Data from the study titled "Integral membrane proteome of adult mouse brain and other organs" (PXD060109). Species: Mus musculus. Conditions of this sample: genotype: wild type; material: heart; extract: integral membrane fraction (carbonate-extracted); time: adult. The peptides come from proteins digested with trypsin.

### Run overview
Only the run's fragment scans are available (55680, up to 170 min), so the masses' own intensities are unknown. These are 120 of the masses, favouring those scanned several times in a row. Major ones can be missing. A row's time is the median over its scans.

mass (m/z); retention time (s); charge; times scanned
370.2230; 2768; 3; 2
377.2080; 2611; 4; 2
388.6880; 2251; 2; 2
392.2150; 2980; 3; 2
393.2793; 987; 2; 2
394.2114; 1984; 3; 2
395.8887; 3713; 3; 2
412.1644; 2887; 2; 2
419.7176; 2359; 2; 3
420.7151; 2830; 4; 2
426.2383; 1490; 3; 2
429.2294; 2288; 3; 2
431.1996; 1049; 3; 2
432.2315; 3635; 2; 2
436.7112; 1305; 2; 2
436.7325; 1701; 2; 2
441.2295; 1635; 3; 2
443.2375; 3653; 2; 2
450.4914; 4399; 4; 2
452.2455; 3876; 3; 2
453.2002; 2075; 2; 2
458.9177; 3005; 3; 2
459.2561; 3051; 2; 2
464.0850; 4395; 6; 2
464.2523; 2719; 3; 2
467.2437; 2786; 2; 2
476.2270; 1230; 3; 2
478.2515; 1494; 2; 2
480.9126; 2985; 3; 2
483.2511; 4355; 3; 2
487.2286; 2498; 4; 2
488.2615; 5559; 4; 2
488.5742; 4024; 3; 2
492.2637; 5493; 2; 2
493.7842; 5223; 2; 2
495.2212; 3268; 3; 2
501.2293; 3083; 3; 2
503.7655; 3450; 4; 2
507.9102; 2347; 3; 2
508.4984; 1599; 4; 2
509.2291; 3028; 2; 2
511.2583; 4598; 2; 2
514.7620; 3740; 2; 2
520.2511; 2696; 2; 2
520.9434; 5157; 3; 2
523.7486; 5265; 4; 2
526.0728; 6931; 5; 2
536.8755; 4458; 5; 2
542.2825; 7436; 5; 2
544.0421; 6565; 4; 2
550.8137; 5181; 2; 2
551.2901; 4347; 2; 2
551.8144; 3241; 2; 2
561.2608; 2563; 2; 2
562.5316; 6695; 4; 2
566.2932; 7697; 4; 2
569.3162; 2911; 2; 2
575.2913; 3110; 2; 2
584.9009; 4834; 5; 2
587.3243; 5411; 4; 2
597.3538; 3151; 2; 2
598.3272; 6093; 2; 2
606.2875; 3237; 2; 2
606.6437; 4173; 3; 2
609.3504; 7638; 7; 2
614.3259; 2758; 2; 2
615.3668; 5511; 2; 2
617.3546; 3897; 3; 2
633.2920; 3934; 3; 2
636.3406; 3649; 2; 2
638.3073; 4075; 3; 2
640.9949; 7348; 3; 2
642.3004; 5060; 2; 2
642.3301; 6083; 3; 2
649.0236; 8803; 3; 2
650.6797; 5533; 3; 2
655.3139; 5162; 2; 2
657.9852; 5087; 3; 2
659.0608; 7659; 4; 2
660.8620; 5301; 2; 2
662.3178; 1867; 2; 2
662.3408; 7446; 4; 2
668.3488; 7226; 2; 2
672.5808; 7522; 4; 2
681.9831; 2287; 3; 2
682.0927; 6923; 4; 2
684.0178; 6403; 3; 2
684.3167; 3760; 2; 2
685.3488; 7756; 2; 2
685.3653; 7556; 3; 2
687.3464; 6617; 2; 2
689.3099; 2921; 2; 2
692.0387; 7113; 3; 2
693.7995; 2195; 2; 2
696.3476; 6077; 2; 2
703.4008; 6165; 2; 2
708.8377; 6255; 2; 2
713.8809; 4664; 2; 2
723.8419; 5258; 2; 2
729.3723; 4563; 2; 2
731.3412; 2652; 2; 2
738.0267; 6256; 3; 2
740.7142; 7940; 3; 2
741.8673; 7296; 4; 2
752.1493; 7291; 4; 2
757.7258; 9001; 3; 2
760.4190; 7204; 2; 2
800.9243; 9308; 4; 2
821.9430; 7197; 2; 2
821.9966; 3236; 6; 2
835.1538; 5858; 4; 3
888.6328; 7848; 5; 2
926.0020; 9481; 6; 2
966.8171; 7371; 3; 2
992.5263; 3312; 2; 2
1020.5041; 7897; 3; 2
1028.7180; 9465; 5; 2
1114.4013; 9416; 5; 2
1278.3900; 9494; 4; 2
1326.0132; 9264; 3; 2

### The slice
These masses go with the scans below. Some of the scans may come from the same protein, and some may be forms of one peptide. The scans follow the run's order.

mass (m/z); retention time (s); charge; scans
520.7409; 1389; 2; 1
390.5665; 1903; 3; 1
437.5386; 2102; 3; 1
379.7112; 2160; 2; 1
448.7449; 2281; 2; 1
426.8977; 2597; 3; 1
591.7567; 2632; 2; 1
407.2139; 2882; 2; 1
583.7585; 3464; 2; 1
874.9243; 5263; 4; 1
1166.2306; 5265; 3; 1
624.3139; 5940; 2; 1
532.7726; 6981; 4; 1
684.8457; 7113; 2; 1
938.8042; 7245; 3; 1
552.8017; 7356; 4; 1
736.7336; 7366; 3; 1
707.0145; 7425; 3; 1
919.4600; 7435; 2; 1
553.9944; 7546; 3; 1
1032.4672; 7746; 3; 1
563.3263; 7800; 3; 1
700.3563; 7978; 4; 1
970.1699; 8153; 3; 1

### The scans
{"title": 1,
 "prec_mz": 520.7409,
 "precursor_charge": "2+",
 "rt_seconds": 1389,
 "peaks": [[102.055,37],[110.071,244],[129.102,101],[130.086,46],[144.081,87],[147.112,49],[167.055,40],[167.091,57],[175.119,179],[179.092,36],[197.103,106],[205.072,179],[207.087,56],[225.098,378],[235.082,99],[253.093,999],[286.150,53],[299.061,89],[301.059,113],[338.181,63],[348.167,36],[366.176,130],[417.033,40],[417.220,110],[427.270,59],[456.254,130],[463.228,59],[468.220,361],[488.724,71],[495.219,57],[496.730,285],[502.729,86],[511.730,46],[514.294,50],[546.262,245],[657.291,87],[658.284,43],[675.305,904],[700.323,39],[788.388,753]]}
Annotated peaks:
102.055 → imm. E
110.071 → imm. H
175.119 → y1
225.098 → a2
235.082 → b2-H2O
253.093 → b2
286.150 → y2-NH3
338.181 → a3
348.167 → b3-H2O
366.176 → b3
417.220 → y3
463.228 → y7(2+)
495.219 → b4
511.730 → prec-H2O(2+)
546.262 → y4
657.291 → y5-H2O
658.284 → y5-NH3
675.305 → y5
788.388 → y6
Sequence: (fo)-SHIEENQR (confidence 0.50); S(fo)HIEENQR (confidence 0.35)
Source protein: Regulator of microtubule dynamics protein 3 (Rmdn3, Q3UJU9)

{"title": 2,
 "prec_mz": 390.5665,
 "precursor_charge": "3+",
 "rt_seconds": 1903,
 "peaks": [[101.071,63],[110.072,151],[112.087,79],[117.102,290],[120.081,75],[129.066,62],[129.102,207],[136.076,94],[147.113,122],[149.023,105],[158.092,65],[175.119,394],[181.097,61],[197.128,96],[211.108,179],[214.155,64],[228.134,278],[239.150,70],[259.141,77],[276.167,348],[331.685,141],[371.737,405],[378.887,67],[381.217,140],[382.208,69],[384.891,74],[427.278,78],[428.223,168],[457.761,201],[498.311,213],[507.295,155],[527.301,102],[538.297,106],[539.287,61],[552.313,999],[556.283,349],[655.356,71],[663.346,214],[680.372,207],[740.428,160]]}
Annotated peaks:
112.087 → imm. R-NH3
120.081 → b2-NH3(2+)
158.092 → y1-NH3
175.119 → y1
228.134 → int. AGV
239.150 → b2-NH3
371.737 → y7(2+)
384.891 → prec-NH3(3+)
427.278 → y3-NH3
428.223 → b4
457.761 → y9(2+)
498.311 → y4-NH3
527.301 → y10-NH3(2+)
556.283 → b6
655.356 → b7
Sequence: VRGDAGVALRR (confidence 0.99)
Source protein: Tripartite motif-containing protein 72 (Trim72, Q1XH17)

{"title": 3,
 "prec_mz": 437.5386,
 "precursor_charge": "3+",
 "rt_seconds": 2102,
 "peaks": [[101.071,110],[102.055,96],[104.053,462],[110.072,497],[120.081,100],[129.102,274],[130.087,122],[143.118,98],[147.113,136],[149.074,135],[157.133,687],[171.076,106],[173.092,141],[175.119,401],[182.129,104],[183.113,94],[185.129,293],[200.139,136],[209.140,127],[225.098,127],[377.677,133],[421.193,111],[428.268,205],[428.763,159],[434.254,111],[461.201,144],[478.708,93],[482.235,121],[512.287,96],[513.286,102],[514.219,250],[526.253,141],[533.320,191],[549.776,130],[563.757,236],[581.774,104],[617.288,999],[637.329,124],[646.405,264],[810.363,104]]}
Annotated peaks:
101.071 → imm. Q
102.055 → imm. E
104.053 → imm. M
129.102 → y1-H2O
130.087 → y1-NH3
147.113 → y1
461.201 → y7-NH3(2+)
526.253 → y8(2+)
581.774 → y9-NH3(2+)
810.363 → y6
Sequence: MQLQEAC(cam)M(ox)RK (confidence 0.85)
Source protein: Tripartite motif-containing protein 72 (Trim72, Q1XH17)

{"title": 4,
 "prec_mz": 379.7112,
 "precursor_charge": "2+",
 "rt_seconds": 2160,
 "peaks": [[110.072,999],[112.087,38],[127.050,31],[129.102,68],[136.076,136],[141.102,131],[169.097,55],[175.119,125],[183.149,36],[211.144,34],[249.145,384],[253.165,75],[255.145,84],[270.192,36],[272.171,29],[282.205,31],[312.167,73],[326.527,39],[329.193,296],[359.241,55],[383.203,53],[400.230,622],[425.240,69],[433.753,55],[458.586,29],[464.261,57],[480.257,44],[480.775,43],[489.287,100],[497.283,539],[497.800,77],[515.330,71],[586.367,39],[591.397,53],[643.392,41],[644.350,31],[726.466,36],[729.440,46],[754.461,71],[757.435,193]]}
Annotated peaks:
112.087 → imm. R-NH3
175.119 → y1
270.192 → y2-H2O
359.241 → y3
515.330 → y5
586.367 → y6
Sequence: GDAGVALR (confidence 0.90)
Source protein: Tripartite motif-containing protein 72 (Trim72, Q1XH17)

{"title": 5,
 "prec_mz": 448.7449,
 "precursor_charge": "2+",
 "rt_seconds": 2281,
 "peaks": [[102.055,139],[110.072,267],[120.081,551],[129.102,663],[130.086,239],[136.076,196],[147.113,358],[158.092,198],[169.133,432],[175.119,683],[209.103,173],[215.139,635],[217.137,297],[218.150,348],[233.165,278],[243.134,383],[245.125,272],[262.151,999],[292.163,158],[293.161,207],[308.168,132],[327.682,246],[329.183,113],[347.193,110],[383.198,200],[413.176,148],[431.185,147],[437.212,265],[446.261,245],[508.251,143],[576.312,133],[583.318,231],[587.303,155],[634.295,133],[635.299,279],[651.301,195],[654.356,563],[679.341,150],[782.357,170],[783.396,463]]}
Annotated peaks:
102.055 → imm. E
110.072 → imm. H
129.102 → y1-H2O
130.086 → y1-NH3
147.113 → y1
209.103 → int. AH
215.139 → a2
218.150 → y2
243.134 → b2
292.163 → y5(2+)
327.682 → y6(2+)
329.183 → y3-H2O
347.193 → y3
383.198 → y7-H2O(2+)
437.212 → int. EAHV
446.261 → y4
583.318 → y5
654.356 → y6
679.341 → b6
783.396 → y7
Sequence: LEAHVEAK (confidence 0.99)
Source protein: Tripartite motif-containing protein 72 (Trim72, Q1XH17)

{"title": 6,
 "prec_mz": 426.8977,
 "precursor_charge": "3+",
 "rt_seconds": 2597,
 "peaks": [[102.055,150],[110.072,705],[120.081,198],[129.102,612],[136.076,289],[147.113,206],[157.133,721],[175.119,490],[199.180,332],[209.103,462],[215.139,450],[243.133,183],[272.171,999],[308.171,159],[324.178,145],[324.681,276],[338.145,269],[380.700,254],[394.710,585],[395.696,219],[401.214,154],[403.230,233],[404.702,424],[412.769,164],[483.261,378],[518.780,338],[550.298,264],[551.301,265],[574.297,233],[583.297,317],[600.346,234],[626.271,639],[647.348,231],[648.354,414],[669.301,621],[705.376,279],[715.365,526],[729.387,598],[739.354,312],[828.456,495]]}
Relative to scan 5, the neutral mass is about 382.20 Da heavier. The peaks in common include that scan's b2. Shifted by that mass, divided by the ion's charge: that scan's y2 to 600.346 (y5 here), y3 to 729.387 (y6 here), y4 to 828.456 (y7 here), y5(2+) to 483.261 (y8(2+) here), y6(2+) to 518.780 (y9(2+) here).
Annotated peaks:
102.055 → imm. E
110.072 → imm. H
175.119 → y1
215.139 → a2
243.133 → b2
272.171 → y2
308.171 → int. AHV
338.145 → int. EAH
401.214 → y3
483.261 → y8(2+)
518.780 → y9(2+)
550.298 → b5
574.297 → y10-H2O(2+)
583.297 → y10(2+)
600.346 → y5
729.387 → y6
828.456 → y7
Sequence: LEAHVEAKEPR (confidence 0.99)
Source protein: Tripartite motif-containing protein 72 (Trim72, Q1XH17)

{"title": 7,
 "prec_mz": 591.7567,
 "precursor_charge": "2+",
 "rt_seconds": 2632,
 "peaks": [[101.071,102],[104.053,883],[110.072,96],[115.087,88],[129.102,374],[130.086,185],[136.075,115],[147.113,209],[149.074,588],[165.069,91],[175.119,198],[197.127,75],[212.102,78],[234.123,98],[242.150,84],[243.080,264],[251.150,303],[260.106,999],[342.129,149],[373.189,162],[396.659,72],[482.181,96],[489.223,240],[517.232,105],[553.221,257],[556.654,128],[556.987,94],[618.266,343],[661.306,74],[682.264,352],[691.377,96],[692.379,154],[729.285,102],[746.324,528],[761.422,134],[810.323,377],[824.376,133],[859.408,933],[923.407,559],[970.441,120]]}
Annotated peaks:
101.071 → imm. Q
104.053 → imm. M
175.119 → y1
242.150 → int. QL
243.080 → b2-NH3
260.106 → b2
373.189 → b3
396.659 → y6-H2O(2+)
482.181 → y3
489.223 → y4-CH4SO
517.232 → y8-H2O(2+)
553.221 → y4
618.266 → y5-CH4SO
682.264 → y5
746.324 → y6-CH4SO
810.323 → y6
859.408 → y7-CH4SO
923.407 → y7
Sequence: MQLQEAC(cam)M(ox)R (confidence 0.99)
Source protein: Tripartite motif-containing protein 72 (Trim72, Q1XH17)

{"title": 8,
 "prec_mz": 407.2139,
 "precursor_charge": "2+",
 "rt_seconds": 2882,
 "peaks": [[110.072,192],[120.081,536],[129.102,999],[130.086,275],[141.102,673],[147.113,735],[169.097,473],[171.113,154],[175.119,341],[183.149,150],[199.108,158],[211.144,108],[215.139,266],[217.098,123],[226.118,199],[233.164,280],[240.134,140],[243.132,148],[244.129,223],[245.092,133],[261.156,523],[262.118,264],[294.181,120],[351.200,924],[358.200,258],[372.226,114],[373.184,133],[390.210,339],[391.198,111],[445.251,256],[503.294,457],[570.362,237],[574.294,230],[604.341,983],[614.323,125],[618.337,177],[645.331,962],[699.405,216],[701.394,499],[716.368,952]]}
Annotated peaks:
141.102 → a2
169.097 → b2
175.119 → y1
240.134 → b3
445.251 → y4
574.294 → y5
645.331 → y6
716.368 → y7
Sequence: PAAEAQAR (confidence 0.99)
Source protein: Tripartite motif-containing protein 72 (Trim72, Q1XH17)

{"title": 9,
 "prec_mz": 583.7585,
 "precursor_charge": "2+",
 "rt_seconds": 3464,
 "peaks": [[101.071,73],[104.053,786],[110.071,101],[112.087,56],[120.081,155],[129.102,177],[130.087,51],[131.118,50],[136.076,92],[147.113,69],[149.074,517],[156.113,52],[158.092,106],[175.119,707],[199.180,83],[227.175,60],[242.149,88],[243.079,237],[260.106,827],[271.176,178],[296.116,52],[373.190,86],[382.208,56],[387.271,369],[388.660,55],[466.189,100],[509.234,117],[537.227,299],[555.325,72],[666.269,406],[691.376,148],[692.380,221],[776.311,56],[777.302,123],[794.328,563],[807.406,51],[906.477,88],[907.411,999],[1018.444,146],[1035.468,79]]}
Relative to scan 7, this peptide measures about 16.00 Da lighter. The peaks in common include that scan's b2, b3 and y1. Moved by the same mass: that scan's y3 to 466.189, y4 to 537.227, y5 to 666.269, y6 to 794.328, y7 to 907.411.
Annotated peaks:
101.071 → imm. Q
104.053 → imm. M
112.087 → imm. R-NH3
158.092 → y1-NH3
175.119 → y1
242.149 → int. QL
243.079 → b2-NH3
260.106 → b2
373.190 → b3
388.660 → y6-H2O(2+)
466.189 → y3
509.234 → y8-H2O(2+)
537.227 → y4
666.269 → y5
776.311 → y6-H2O
777.302 → y6-NH3
794.328 → y6
907.411 → y7
1018.444 → y8-NH3
1035.468 → y8
Sequence: MQLQEAC(cam)MR (confidence 0.99)
Source protein: Tripartite motif-containing protein 72 (Trim72, Q1XH17)

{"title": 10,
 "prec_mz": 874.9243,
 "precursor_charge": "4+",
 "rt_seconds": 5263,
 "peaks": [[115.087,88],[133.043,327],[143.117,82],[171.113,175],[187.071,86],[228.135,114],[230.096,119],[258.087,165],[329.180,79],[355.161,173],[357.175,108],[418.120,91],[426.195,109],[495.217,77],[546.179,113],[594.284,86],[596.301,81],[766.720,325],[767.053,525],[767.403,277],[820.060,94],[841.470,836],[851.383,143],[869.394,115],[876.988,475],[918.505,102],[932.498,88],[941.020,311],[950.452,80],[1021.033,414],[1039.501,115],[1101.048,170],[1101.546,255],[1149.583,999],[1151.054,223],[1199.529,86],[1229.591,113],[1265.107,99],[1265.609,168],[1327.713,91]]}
Annotated peaks:
133.043 → imm. C(cam)
143.117 → a2
171.113 → b2
187.071 → int. GE
228.135 → b3
329.180 → a4
355.161 → int. AGEP
357.175 → b4
418.120 → int. C(cam)PC(cam)
546.179 → int. PC(cam)C(cam)Q
596.301 → b7
766.720 → y20(3+)
767.053 → y20(3+) iso1
820.060 → y21(3+)
841.470 → y15(2+)
851.383 → b10-H2O
869.394 → b10
876.988 → y16(2+)
918.505 → y8
932.498 → y17-NH3(2+)
941.020 → y17(2+)
950.452 → b11-H2O
1021.033 → y18(2+)
1039.501 → b12
1101.048 → y19(2+)
1101.546 → y19(2+) iso1
1149.583 → y20(2+)
1199.529 → b13
1229.591 → y21(2+)
1265.107 → y22(2+)
1265.609 → y22(2+) iso1
1327.713 → y12
Sequence: VAGEPAADGTVAC(cam)PC(cam)C(cam)QAPTRPQALSTNLQLSR (confidence 0.90)
Source protein: Tripartite motif-containing protein 72 (Trim72, Q1XH17)

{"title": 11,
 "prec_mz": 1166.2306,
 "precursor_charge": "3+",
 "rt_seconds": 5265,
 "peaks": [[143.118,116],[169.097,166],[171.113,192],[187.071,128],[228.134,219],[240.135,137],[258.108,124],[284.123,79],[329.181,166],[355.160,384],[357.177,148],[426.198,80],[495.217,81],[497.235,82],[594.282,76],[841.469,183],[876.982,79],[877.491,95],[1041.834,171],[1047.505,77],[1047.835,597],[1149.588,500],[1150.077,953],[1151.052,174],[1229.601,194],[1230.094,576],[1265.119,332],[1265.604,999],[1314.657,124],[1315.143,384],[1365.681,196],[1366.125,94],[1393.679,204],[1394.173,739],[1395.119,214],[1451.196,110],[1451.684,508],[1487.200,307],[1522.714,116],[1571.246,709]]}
The same neutral mass as scan 10, in a different charge state and at about the same time. Recurring here: that scan's b2, b3, b4, y15(2+), y16(2+), y20(2+), y21(2+) and y22(2+).
Annotated peaks:
143.118 → a2
171.113 → b2
228.134 → b3
240.135 → int. PAA
258.108 → int. AGE
284.123 → int. GEP
329.181 → a4
355.160 → int. AGEP
357.177 → b4
841.469 → y15(2+)
876.982 → y16(2+)
877.491 → y16(2+) iso1
1149.588 → y20(2+)
1229.601 → y21(2+)
1265.119 → y22(2+)
1314.657 → y23(2+)
1393.679 → y25(2+)
1451.196 → y26(2+)
Sequence: VAGEPAADGTVAC(cam)PC(cam)C(cam)QAPTRPQALSTNLQLSR (confidence 0.90)
Source protein: Tripartite motif-containing protein 72 (Trim72, Q1XH17)

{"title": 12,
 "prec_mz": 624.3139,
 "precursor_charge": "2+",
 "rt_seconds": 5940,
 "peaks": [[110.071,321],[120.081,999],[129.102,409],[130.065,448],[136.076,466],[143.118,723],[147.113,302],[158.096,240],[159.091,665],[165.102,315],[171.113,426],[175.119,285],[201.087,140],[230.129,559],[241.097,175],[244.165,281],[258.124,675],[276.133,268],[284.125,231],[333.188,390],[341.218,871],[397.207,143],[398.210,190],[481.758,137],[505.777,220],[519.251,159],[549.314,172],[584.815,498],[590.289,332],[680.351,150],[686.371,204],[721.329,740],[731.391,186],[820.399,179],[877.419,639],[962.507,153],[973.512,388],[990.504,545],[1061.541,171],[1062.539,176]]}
Annotated peaks:
159.091 → imm. W
175.119 → y1
230.129 → a2
258.124 → b2
333.188 → y3
341.218 → int. ALGV
519.251 → y5
590.289 → y6
721.329 → y7
820.399 → y8
877.419 → y9
990.504 → y10
1061.541 → y11
1062.539 → y11 iso1
Sequence: WALGVMAADASR (confidence 0.99)
Source protein: Tripartite motif-containing protein 72 (Trim72, Q1XH17)

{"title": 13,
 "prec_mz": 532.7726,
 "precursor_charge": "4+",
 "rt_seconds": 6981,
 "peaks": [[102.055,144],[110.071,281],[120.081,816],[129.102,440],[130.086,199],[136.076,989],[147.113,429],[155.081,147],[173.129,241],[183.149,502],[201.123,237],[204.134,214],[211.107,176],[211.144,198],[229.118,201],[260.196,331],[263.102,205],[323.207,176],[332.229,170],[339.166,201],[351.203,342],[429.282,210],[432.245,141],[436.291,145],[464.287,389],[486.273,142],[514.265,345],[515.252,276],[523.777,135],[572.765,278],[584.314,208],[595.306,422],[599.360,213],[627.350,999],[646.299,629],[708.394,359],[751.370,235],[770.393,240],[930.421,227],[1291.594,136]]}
Annotated peaks:
110.071 → imm. H
120.081 → imm. F
129.102 → y1-H2O
130.086 → y1-NH3
136.076 → imm. Y
147.113 → y1
155.081 → int. PG
183.149 → a2
204.134 → y2
211.144 → b2
263.102 → int. FD
332.229 → y3
351.203 → int. PGPV
436.291 → a5
464.287 → b5
514.265 → int. PGPVY
515.252 → y8(2+)
572.765 → y9(2+)
584.314 → y5
627.350 → b6
646.299 → y10(2+)
751.370 → y12(2+)
770.393 → y6
930.421 → y7
1291.594 → y10
Sequence: LPGPVYPIFDVC(cam)WHDKGK (confidence 0.99)
Source protein: Tripartite motif-containing protein 72 (Trim72, Q1XH17)

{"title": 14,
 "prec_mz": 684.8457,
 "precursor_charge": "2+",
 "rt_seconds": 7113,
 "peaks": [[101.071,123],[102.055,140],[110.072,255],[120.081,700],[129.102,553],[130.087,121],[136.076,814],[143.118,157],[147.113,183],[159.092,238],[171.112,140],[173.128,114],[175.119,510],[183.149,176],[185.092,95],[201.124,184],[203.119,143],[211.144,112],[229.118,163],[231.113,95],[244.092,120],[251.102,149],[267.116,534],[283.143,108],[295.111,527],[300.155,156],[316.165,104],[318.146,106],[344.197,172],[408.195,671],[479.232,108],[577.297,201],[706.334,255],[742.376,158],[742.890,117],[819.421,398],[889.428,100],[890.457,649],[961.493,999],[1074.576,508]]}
Annotated peaks:
102.055 → imm. E
120.081 → imm. F
173.128 → int. SL-CO
175.119 → y1
201.124 → int. SL
229.118 → int. LD
231.113 → b2-CH4SO
267.116 → a2
295.111 → b2
344.197 → b3-CH4SO
408.195 → b3
479.232 → b4
577.297 → y5
706.334 → y6
819.421 → y7
890.457 → y8
961.493 → y9
1074.576 → y10
Sequence: M(ox)FLAALESSLDR (confidence 0.99)
Source protein: Tripartite motif-containing protein 72 (Trim72, Q1XH17)

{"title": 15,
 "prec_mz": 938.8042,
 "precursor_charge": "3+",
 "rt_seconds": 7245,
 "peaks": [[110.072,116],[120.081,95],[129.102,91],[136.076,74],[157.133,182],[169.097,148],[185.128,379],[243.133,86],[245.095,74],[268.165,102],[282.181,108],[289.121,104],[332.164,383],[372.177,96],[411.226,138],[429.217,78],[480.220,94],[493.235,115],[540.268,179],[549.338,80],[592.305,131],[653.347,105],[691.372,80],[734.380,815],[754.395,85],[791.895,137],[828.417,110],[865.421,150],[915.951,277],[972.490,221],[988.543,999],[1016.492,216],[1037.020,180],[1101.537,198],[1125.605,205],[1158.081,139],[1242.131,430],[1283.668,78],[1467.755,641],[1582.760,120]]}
Annotated peaks:
110.072 → imm. H
120.081 → imm. F
157.133 → a2
169.097 → int. PA
185.128 → b2
243.133 → int. LE
245.095 → int. M(ox)P
268.165 → b3-CH4SO
282.181 → int. PAL
332.164 → b3
372.177 → int. LEE
411.226 → int. PALE
429.217 → b4
480.220 → int. PSSAH
493.235 → y5
540.268 → int. PALEE
549.338 → b6-CH4SO
592.305 → y6
653.347 → int. PALEEL
691.372 → y7
734.380 → y15(2+)
791.895 → y16(2+)
828.417 → y24(3+)
865.421 → y17(2+)
915.951 → y18(2+)
972.490 → y19(2+)
988.543 → y10
1037.020 → y20(2+)
1101.537 → y21(2+)
1125.605 → y11
1158.081 → y22(2+)
1242.131 → y24(2+)
1283.668 → y13
1467.755 → y15
Sequence: ALM(ox)PALEELTFDPSSAHPSLVVSSSGR (confidence 0.99)
Source protein: Tripartite motif-containing protein 72 (Trim72, Q1XH17)

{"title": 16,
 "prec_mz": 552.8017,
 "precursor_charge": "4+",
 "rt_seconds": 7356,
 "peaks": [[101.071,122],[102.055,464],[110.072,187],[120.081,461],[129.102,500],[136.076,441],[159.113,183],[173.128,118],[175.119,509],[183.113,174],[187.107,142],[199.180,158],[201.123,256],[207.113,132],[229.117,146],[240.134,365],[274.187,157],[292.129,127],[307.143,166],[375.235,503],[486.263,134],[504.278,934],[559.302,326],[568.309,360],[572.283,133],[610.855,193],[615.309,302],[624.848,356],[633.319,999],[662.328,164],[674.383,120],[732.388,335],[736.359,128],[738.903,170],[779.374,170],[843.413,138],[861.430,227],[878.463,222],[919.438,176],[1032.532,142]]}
Annotated peaks:
101.071 → imm. Q
102.055 → a1
110.072 → imm. H
173.128 → int. TV-CO
175.119 → y1
183.113 → int. TV-H2O
201.123 → int. TV
229.117 → int. VE
240.134 → b2-H2O
274.187 → y2
375.235 → y3
486.263 → y4-H2O
504.278 → y4
559.302 → b10-H2O(2+)
568.309 → b10(2+)
615.309 → y5-H2O
624.848 → b11(2+)
633.319 → y5
674.383 → b12(2+)
732.388 → y6
738.903 → b13(2+)
843.413 → y7-H2O
861.430 → y7
Sequence: EKTVAVLEHQLVEVEETVR (confidence 0.98)
Source protein: Tripartite motif-containing protein 72 (Trim72, Q1XH17)

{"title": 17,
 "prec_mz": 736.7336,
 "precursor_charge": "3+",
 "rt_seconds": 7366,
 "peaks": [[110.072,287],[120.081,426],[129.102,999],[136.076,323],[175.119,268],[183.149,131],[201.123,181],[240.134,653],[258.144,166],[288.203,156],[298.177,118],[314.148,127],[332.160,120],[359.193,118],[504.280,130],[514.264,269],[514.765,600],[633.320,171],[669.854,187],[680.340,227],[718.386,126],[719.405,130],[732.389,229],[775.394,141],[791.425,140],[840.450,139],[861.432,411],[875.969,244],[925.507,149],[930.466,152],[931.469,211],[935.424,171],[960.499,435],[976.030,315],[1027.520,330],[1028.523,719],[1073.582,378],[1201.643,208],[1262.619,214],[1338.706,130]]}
The same neutral mass as scan 16, in a different charge state and at about the same time. The peaks in common include that scan's y1, y4, y5, y6 and y7.
Annotated peaks:
110.072 → imm. H
175.119 → y1
201.123 → int. TV
240.134 → b2-H2O
258.144 → b2
359.193 → b3
504.280 → y4
633.320 → y5
669.854 → y11(2+)
732.389 → y6
840.450 → y14(2+)
861.432 → y7
875.969 → y15(2+)
925.507 → y16(2+)
960.499 → y8
976.030 → y17(2+)
1073.582 → y9
1201.643 → y10
1338.706 → y11
Sequence: EKTVAVLEHQLVEVEETVR (confidence 0.99)
Source protein: Tripartite motif-containing protein 72 (Trim72, Q1XH17)
Probably co-isolated: IPSFPPDLGFPER/2 at m/z 736.38, with b3 298.177, y6 718.386, y8 930.466, y9 1027.520

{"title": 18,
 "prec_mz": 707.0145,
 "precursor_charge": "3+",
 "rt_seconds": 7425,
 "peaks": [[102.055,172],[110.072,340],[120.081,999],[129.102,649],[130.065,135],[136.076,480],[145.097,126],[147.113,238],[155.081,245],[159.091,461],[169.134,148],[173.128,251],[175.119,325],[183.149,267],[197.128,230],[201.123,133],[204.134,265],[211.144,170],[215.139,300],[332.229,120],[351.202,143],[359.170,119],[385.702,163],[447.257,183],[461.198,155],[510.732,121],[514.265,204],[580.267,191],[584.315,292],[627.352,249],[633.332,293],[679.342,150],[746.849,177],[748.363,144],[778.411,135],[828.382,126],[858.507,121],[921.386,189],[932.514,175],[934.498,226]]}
Relative to scan 13, this peptide measures about 9.04 Da lighter. Recurring here: that scan's b2, b6, y1, y2, y3 and y5. Moved by the same mass, divided by the ion's charge: that scan's y7 to 921.386, y8(2+) to 510.732, y12(2+) to 746.849.
Annotated peaks:
110.072 → imm. H
120.081 → imm. F
129.102 → y1-H2O
136.076 → imm. Y
147.113 → y1
155.081 → int. PG
159.091 → imm. W
169.134 → int. PV-CO
183.149 → a2
197.128 → int. PV
204.134 → y2
211.144 → b2
332.229 → y3
351.202 → int. PGPV
385.702 → y6(2+)
447.257 → y4
461.198 → y7(2+)
510.732 → y8(2+)
514.265 → int. PGPVY
584.315 → y5
627.352 → b6
746.849 → y12(2+)
828.382 → y13(2+)
921.386 → y7
Sequence: LPGPVYPIFDVC(triox)WHDKGK (confidence 0.90)
Source protein: Tripartite motif-containing protein 72 (Trim72, Q1XH17)

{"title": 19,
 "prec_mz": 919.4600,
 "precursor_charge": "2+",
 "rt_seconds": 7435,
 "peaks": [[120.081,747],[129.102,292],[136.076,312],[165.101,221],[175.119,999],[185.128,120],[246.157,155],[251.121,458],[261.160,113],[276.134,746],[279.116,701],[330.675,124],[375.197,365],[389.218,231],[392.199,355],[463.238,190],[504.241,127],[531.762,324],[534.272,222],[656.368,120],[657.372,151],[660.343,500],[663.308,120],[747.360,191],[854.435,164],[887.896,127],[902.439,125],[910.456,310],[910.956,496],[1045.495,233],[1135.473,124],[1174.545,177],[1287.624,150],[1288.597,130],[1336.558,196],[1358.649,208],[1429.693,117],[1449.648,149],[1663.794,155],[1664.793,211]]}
Annotated peaks:
120.081 → imm. F
175.119 → y1
185.128 → int. LA
251.121 → a2
261.160 → int. FL
279.116 → b2
375.197 → y3
392.199 → b3
463.238 → b4
504.241 → y4
531.762 → y9(2+)
534.272 → b5
660.343 → y5
910.456 → prec-H2O(2+)
910.956 → prec-H2O(2+) iso1
1045.495 → y9-NH3
1287.624 → y11-NH3
1358.649 → y12-NH3
1429.693 → y13-NH3
1663.794 → b15
1664.793 → b15 iso1
Sequence: MFLAALESSLDREAER (confidence 0.99)
Source protein: Tripartite motif-containing protein 72 (Trim72, Q1XH17)
Probably co-isolated: FQILNSSEGDWWEAR/2 at m/z 919.43, with y2 246.157, b2 276.134, b3 389.218, y5 747.360, y9 1135.473, y11 1336.558, y12 1449.648

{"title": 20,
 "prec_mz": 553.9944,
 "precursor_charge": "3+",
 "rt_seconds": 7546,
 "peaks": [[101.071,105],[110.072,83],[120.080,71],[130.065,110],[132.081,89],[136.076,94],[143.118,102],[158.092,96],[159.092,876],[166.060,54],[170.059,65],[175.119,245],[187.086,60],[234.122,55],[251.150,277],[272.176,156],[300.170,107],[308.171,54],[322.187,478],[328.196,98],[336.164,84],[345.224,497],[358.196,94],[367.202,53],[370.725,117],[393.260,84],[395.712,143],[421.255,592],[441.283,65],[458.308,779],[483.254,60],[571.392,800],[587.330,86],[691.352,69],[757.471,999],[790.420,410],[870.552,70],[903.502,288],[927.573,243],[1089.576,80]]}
Annotated peaks:
101.071 → imm. Q
110.072 → imm. H
158.092 → y1-NH3
159.092 → imm. W
175.119 → y1
251.150 → b2
272.176 → int. LW-CO
300.170 → int. LW
308.171 → int. HAV
322.187 → b3
328.196 → y3-NH3
345.224 → y3
358.196 → b7-H2O(2+)
367.202 → b7(2+)
370.725 → y6-NH3(2+)
393.260 → a4
395.712 → b8(2+)
421.255 → b4
441.283 → y4-NH3
458.308 → y4
483.254 → int. PSQGL
571.392 → y5
587.330 → b6-H2O
757.471 → y6
790.420 → b8
870.552 → y7
903.502 → b9
927.573 → y8
1089.576 → b10
Sequence: LHAVPSQGLWLLGLR (confidence 0.99)
Source protein: Tripartite motif-containing protein 72 (Trim72, Q1XH17)

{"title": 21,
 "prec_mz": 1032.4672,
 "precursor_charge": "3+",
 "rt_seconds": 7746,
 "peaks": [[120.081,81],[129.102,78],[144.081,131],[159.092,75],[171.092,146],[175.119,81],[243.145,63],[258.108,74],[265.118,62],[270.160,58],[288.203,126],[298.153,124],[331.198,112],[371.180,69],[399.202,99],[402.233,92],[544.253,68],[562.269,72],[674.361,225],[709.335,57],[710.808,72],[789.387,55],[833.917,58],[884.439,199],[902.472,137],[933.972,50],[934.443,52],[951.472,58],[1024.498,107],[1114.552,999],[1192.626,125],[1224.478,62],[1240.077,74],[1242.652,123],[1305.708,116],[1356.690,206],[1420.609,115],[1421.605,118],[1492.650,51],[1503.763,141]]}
Annotated peaks:
120.081 → imm. F
175.119 → y1
258.108 → b2
710.808 → y12(2+)
1224.478 → y10
1420.609 → y12
1421.605 → y12 iso1
Sequence: QELSC(cam)PLC(cam)LQLFDAPVTAEC(cam)GHSFC(cam)R (confidence 0.60)
Source protein: Tripartite motif-containing protein 72 (Trim72, Q1XH17), if the peptide is right

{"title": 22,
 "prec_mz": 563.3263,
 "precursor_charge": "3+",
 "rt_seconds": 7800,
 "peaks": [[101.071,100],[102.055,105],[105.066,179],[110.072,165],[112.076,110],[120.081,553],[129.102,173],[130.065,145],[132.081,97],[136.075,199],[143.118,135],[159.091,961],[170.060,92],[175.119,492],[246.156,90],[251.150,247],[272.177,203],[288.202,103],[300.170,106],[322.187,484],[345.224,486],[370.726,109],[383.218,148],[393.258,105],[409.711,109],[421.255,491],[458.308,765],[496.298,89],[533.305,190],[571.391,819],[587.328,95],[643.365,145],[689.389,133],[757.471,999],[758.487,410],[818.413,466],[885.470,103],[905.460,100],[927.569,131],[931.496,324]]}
Relative to scan 20, the neutral mass is about 28.00 Da heavier. Shared peaks include that scan's b3, b4, y1, y3, y4, y5, y6 and y8. Moved by the same mass, divided by the ion's charge: scan 20's b8 to 818.413, b8(2+) to 409.711, b9 to 931.496.
Annotated peaks:
101.071 → imm. Q
110.072 → imm. H
159.091 → imm. W
175.119 → y1
251.150 → b2
272.177 → int. LW-CO
288.202 → y2
300.170 → int. LW
322.187 → b3
345.224 → y3
370.726 → y6-NH3(2+)
393.258 → a4
409.711 → b8(2+)
421.255 → b4
458.308 → y4
571.391 → y5
757.471 → y6
818.413 → b8
927.569 → y8
931.496 → b9
Sequence: LHAVPS(fo)QGLWLLGLR (confidence 0.80)
Source protein: Tripartite motif-containing protein 72 (Trim72, Q1XH17), if the peptide is right

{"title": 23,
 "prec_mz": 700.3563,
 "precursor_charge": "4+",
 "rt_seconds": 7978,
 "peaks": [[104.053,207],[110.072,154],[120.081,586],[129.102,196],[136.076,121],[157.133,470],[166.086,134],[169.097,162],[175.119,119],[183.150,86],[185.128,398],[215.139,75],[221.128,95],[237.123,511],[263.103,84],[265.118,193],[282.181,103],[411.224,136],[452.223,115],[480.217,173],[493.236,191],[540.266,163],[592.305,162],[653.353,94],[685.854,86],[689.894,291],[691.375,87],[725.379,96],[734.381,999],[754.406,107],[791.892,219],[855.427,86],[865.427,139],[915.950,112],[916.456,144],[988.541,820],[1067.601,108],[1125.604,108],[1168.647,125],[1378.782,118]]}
Compared with scan 15, the neutral mass is about 15.99 Da lighter. Recurring here: scan 15's y6, y7, y10, y11, y15(2+), y16(2+), y17(2+) and y18(2+).
Annotated peaks:
104.053 → imm. M
110.072 → imm. H
120.081 → imm. F
157.133 → a2
169.097 → int. PA
175.119 → y1
185.128 → b2
215.139 → int. LT
263.103 → int. FD
282.181 → int. PAL
411.224 → int. PALE
480.217 → int. PSSAH
493.236 → y5
540.266 → int. PALEE
592.305 → y6
653.353 → int. PALEEL
685.854 → y14(2+)
691.375 → y7
725.379 → y15-H2O(2+)
734.381 → y15(2+)
791.892 → y16(2+)
855.427 → b8
865.427 → y17(2+)
915.950 → y18(2+)
916.456 → y18(2+) iso1
988.541 → y10
1125.604 → y11
Sequence: ALMPALEELTFDPSSAHPSLVVSSSGR (confidence 0.99)
Source protein: Tripartite motif-containing protein 72 (Trim72, Q1XH17)

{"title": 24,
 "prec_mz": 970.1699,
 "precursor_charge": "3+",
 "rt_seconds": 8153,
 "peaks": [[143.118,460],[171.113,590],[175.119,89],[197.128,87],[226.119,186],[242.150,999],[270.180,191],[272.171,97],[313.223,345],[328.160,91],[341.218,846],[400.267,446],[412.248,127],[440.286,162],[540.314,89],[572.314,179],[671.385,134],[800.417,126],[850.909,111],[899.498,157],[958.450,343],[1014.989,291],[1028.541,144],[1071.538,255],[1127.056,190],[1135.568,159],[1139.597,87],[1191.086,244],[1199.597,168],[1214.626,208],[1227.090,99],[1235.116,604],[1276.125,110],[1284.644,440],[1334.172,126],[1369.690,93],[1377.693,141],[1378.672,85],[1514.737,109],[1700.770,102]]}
Annotated peaks:
143.118 → a2
171.113 → b2
175.119 → y1
242.150 → b3
270.180 → int. VAV
272.171 → y2
313.223 → a4
328.160 → int. AQQ
341.218 → b4
400.267 → y3
440.286 → b5
572.314 → y5
671.385 → y6
800.417 → y7
850.909 → y14(2+)
899.498 → y8
958.450 → y16(2+)
1014.989 → y17(2+)
1028.541 → y9
1071.538 → y18(2+)
1127.056 → y19-NH3(2+)
1135.568 → y19(2+)
1191.086 → y20-NH3(2+)
1199.597 → y20(2+)
1214.626 → y10
1235.116 → y21(2+)
1276.125 → y22-NH3(2+)
1284.644 → y22(2+)
1334.172 → y23(2+)
1369.690 → y24(2+)
1377.693 → y11
1514.737 → y12
1700.770 → y14
Sequence: AVAVVAQQLLSQGEHYWEVEVGDKPR (confidence 0.99)
Source protein: Tripartite motif-containing protein 72 (Trim72, Q1XH17)

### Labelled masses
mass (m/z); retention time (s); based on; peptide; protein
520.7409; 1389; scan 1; (fo)-SHIEENQR (site uncertain); Rmdn3
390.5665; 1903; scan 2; VRGDAGVALRR; Trim72
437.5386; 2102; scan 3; MQLQEAC(cam)M(ox)RK; Trim72
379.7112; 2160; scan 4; GDAGVALR; Trim72
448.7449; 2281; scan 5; LEAHVEAK; Trim72
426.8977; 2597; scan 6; LEAHVEAKEPR; Trim72
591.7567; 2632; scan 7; MQLQEAC(cam)M(ox)R; Trim72
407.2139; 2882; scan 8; PAAEAQAR; Trim72
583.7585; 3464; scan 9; MQLQEAC(cam)MR; Trim72
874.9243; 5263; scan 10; VAGEPAADGTVAC(cam)PC(cam)C(cam)QAPTRPQALSTNLQLSR; Trim72
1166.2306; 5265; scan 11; VAGEPAADGTVAC(cam)PC(cam)C(cam)QAPTRPQALSTNLQLSR; Trim72
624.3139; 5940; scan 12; WALGVMAADASR; Trim72
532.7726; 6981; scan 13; LPGPVYPIFDVC(cam)WHDKGK; Trim72
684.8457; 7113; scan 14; M(ox)FLAALESSLDR; Trim72
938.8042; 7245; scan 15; ALM(ox)PALEELTFDPSSAHPSLVVSSSGR; Trim72
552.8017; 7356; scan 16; EKTVAVLEHQLVEVEETVR; Trim72
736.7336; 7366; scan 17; EKTVAVLEHQLVEVEETVR; Trim72
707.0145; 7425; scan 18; LPGPVYPIFDVC(triox)WHDKGK; Trim72
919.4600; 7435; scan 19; MFLAALESSLDREAER; Trim72
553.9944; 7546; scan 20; LHAVPSQGLWLLGLR; Trim72
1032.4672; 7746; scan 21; QELSC(cam)PLC(cam)LQLFDAPVTAEC(cam)GHSFC(cam)R (uncertain); Trim72, if the peptide is right
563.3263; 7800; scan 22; LHAVPS(fo)QGLWLLGLR (uncertain); Trim72, if the peptide is right
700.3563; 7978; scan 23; ALMPALEELTFDPSSAHPSLVVSSSGR; Trim72
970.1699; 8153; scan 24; AVAVVAQQLLSQGEHYWEVEVGDKPR; Trim72

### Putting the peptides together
- Scans 2, 3, 4, 5, 6, 7, 8, 9, 10, 11, 12, 13, 14, 15, 16, 17, 18, 19, 20, 23 and 24: 16 peptides of Tripartite motif-containing protein 72 (Trim72, Q1XH17). These scans cover residues 41-73, 121-128, 138-166, 181-207, 283-309, 331-368, 372-386, 391-401 and 445-462 of its 477 residues. Scans 21 and 22 may belong here too.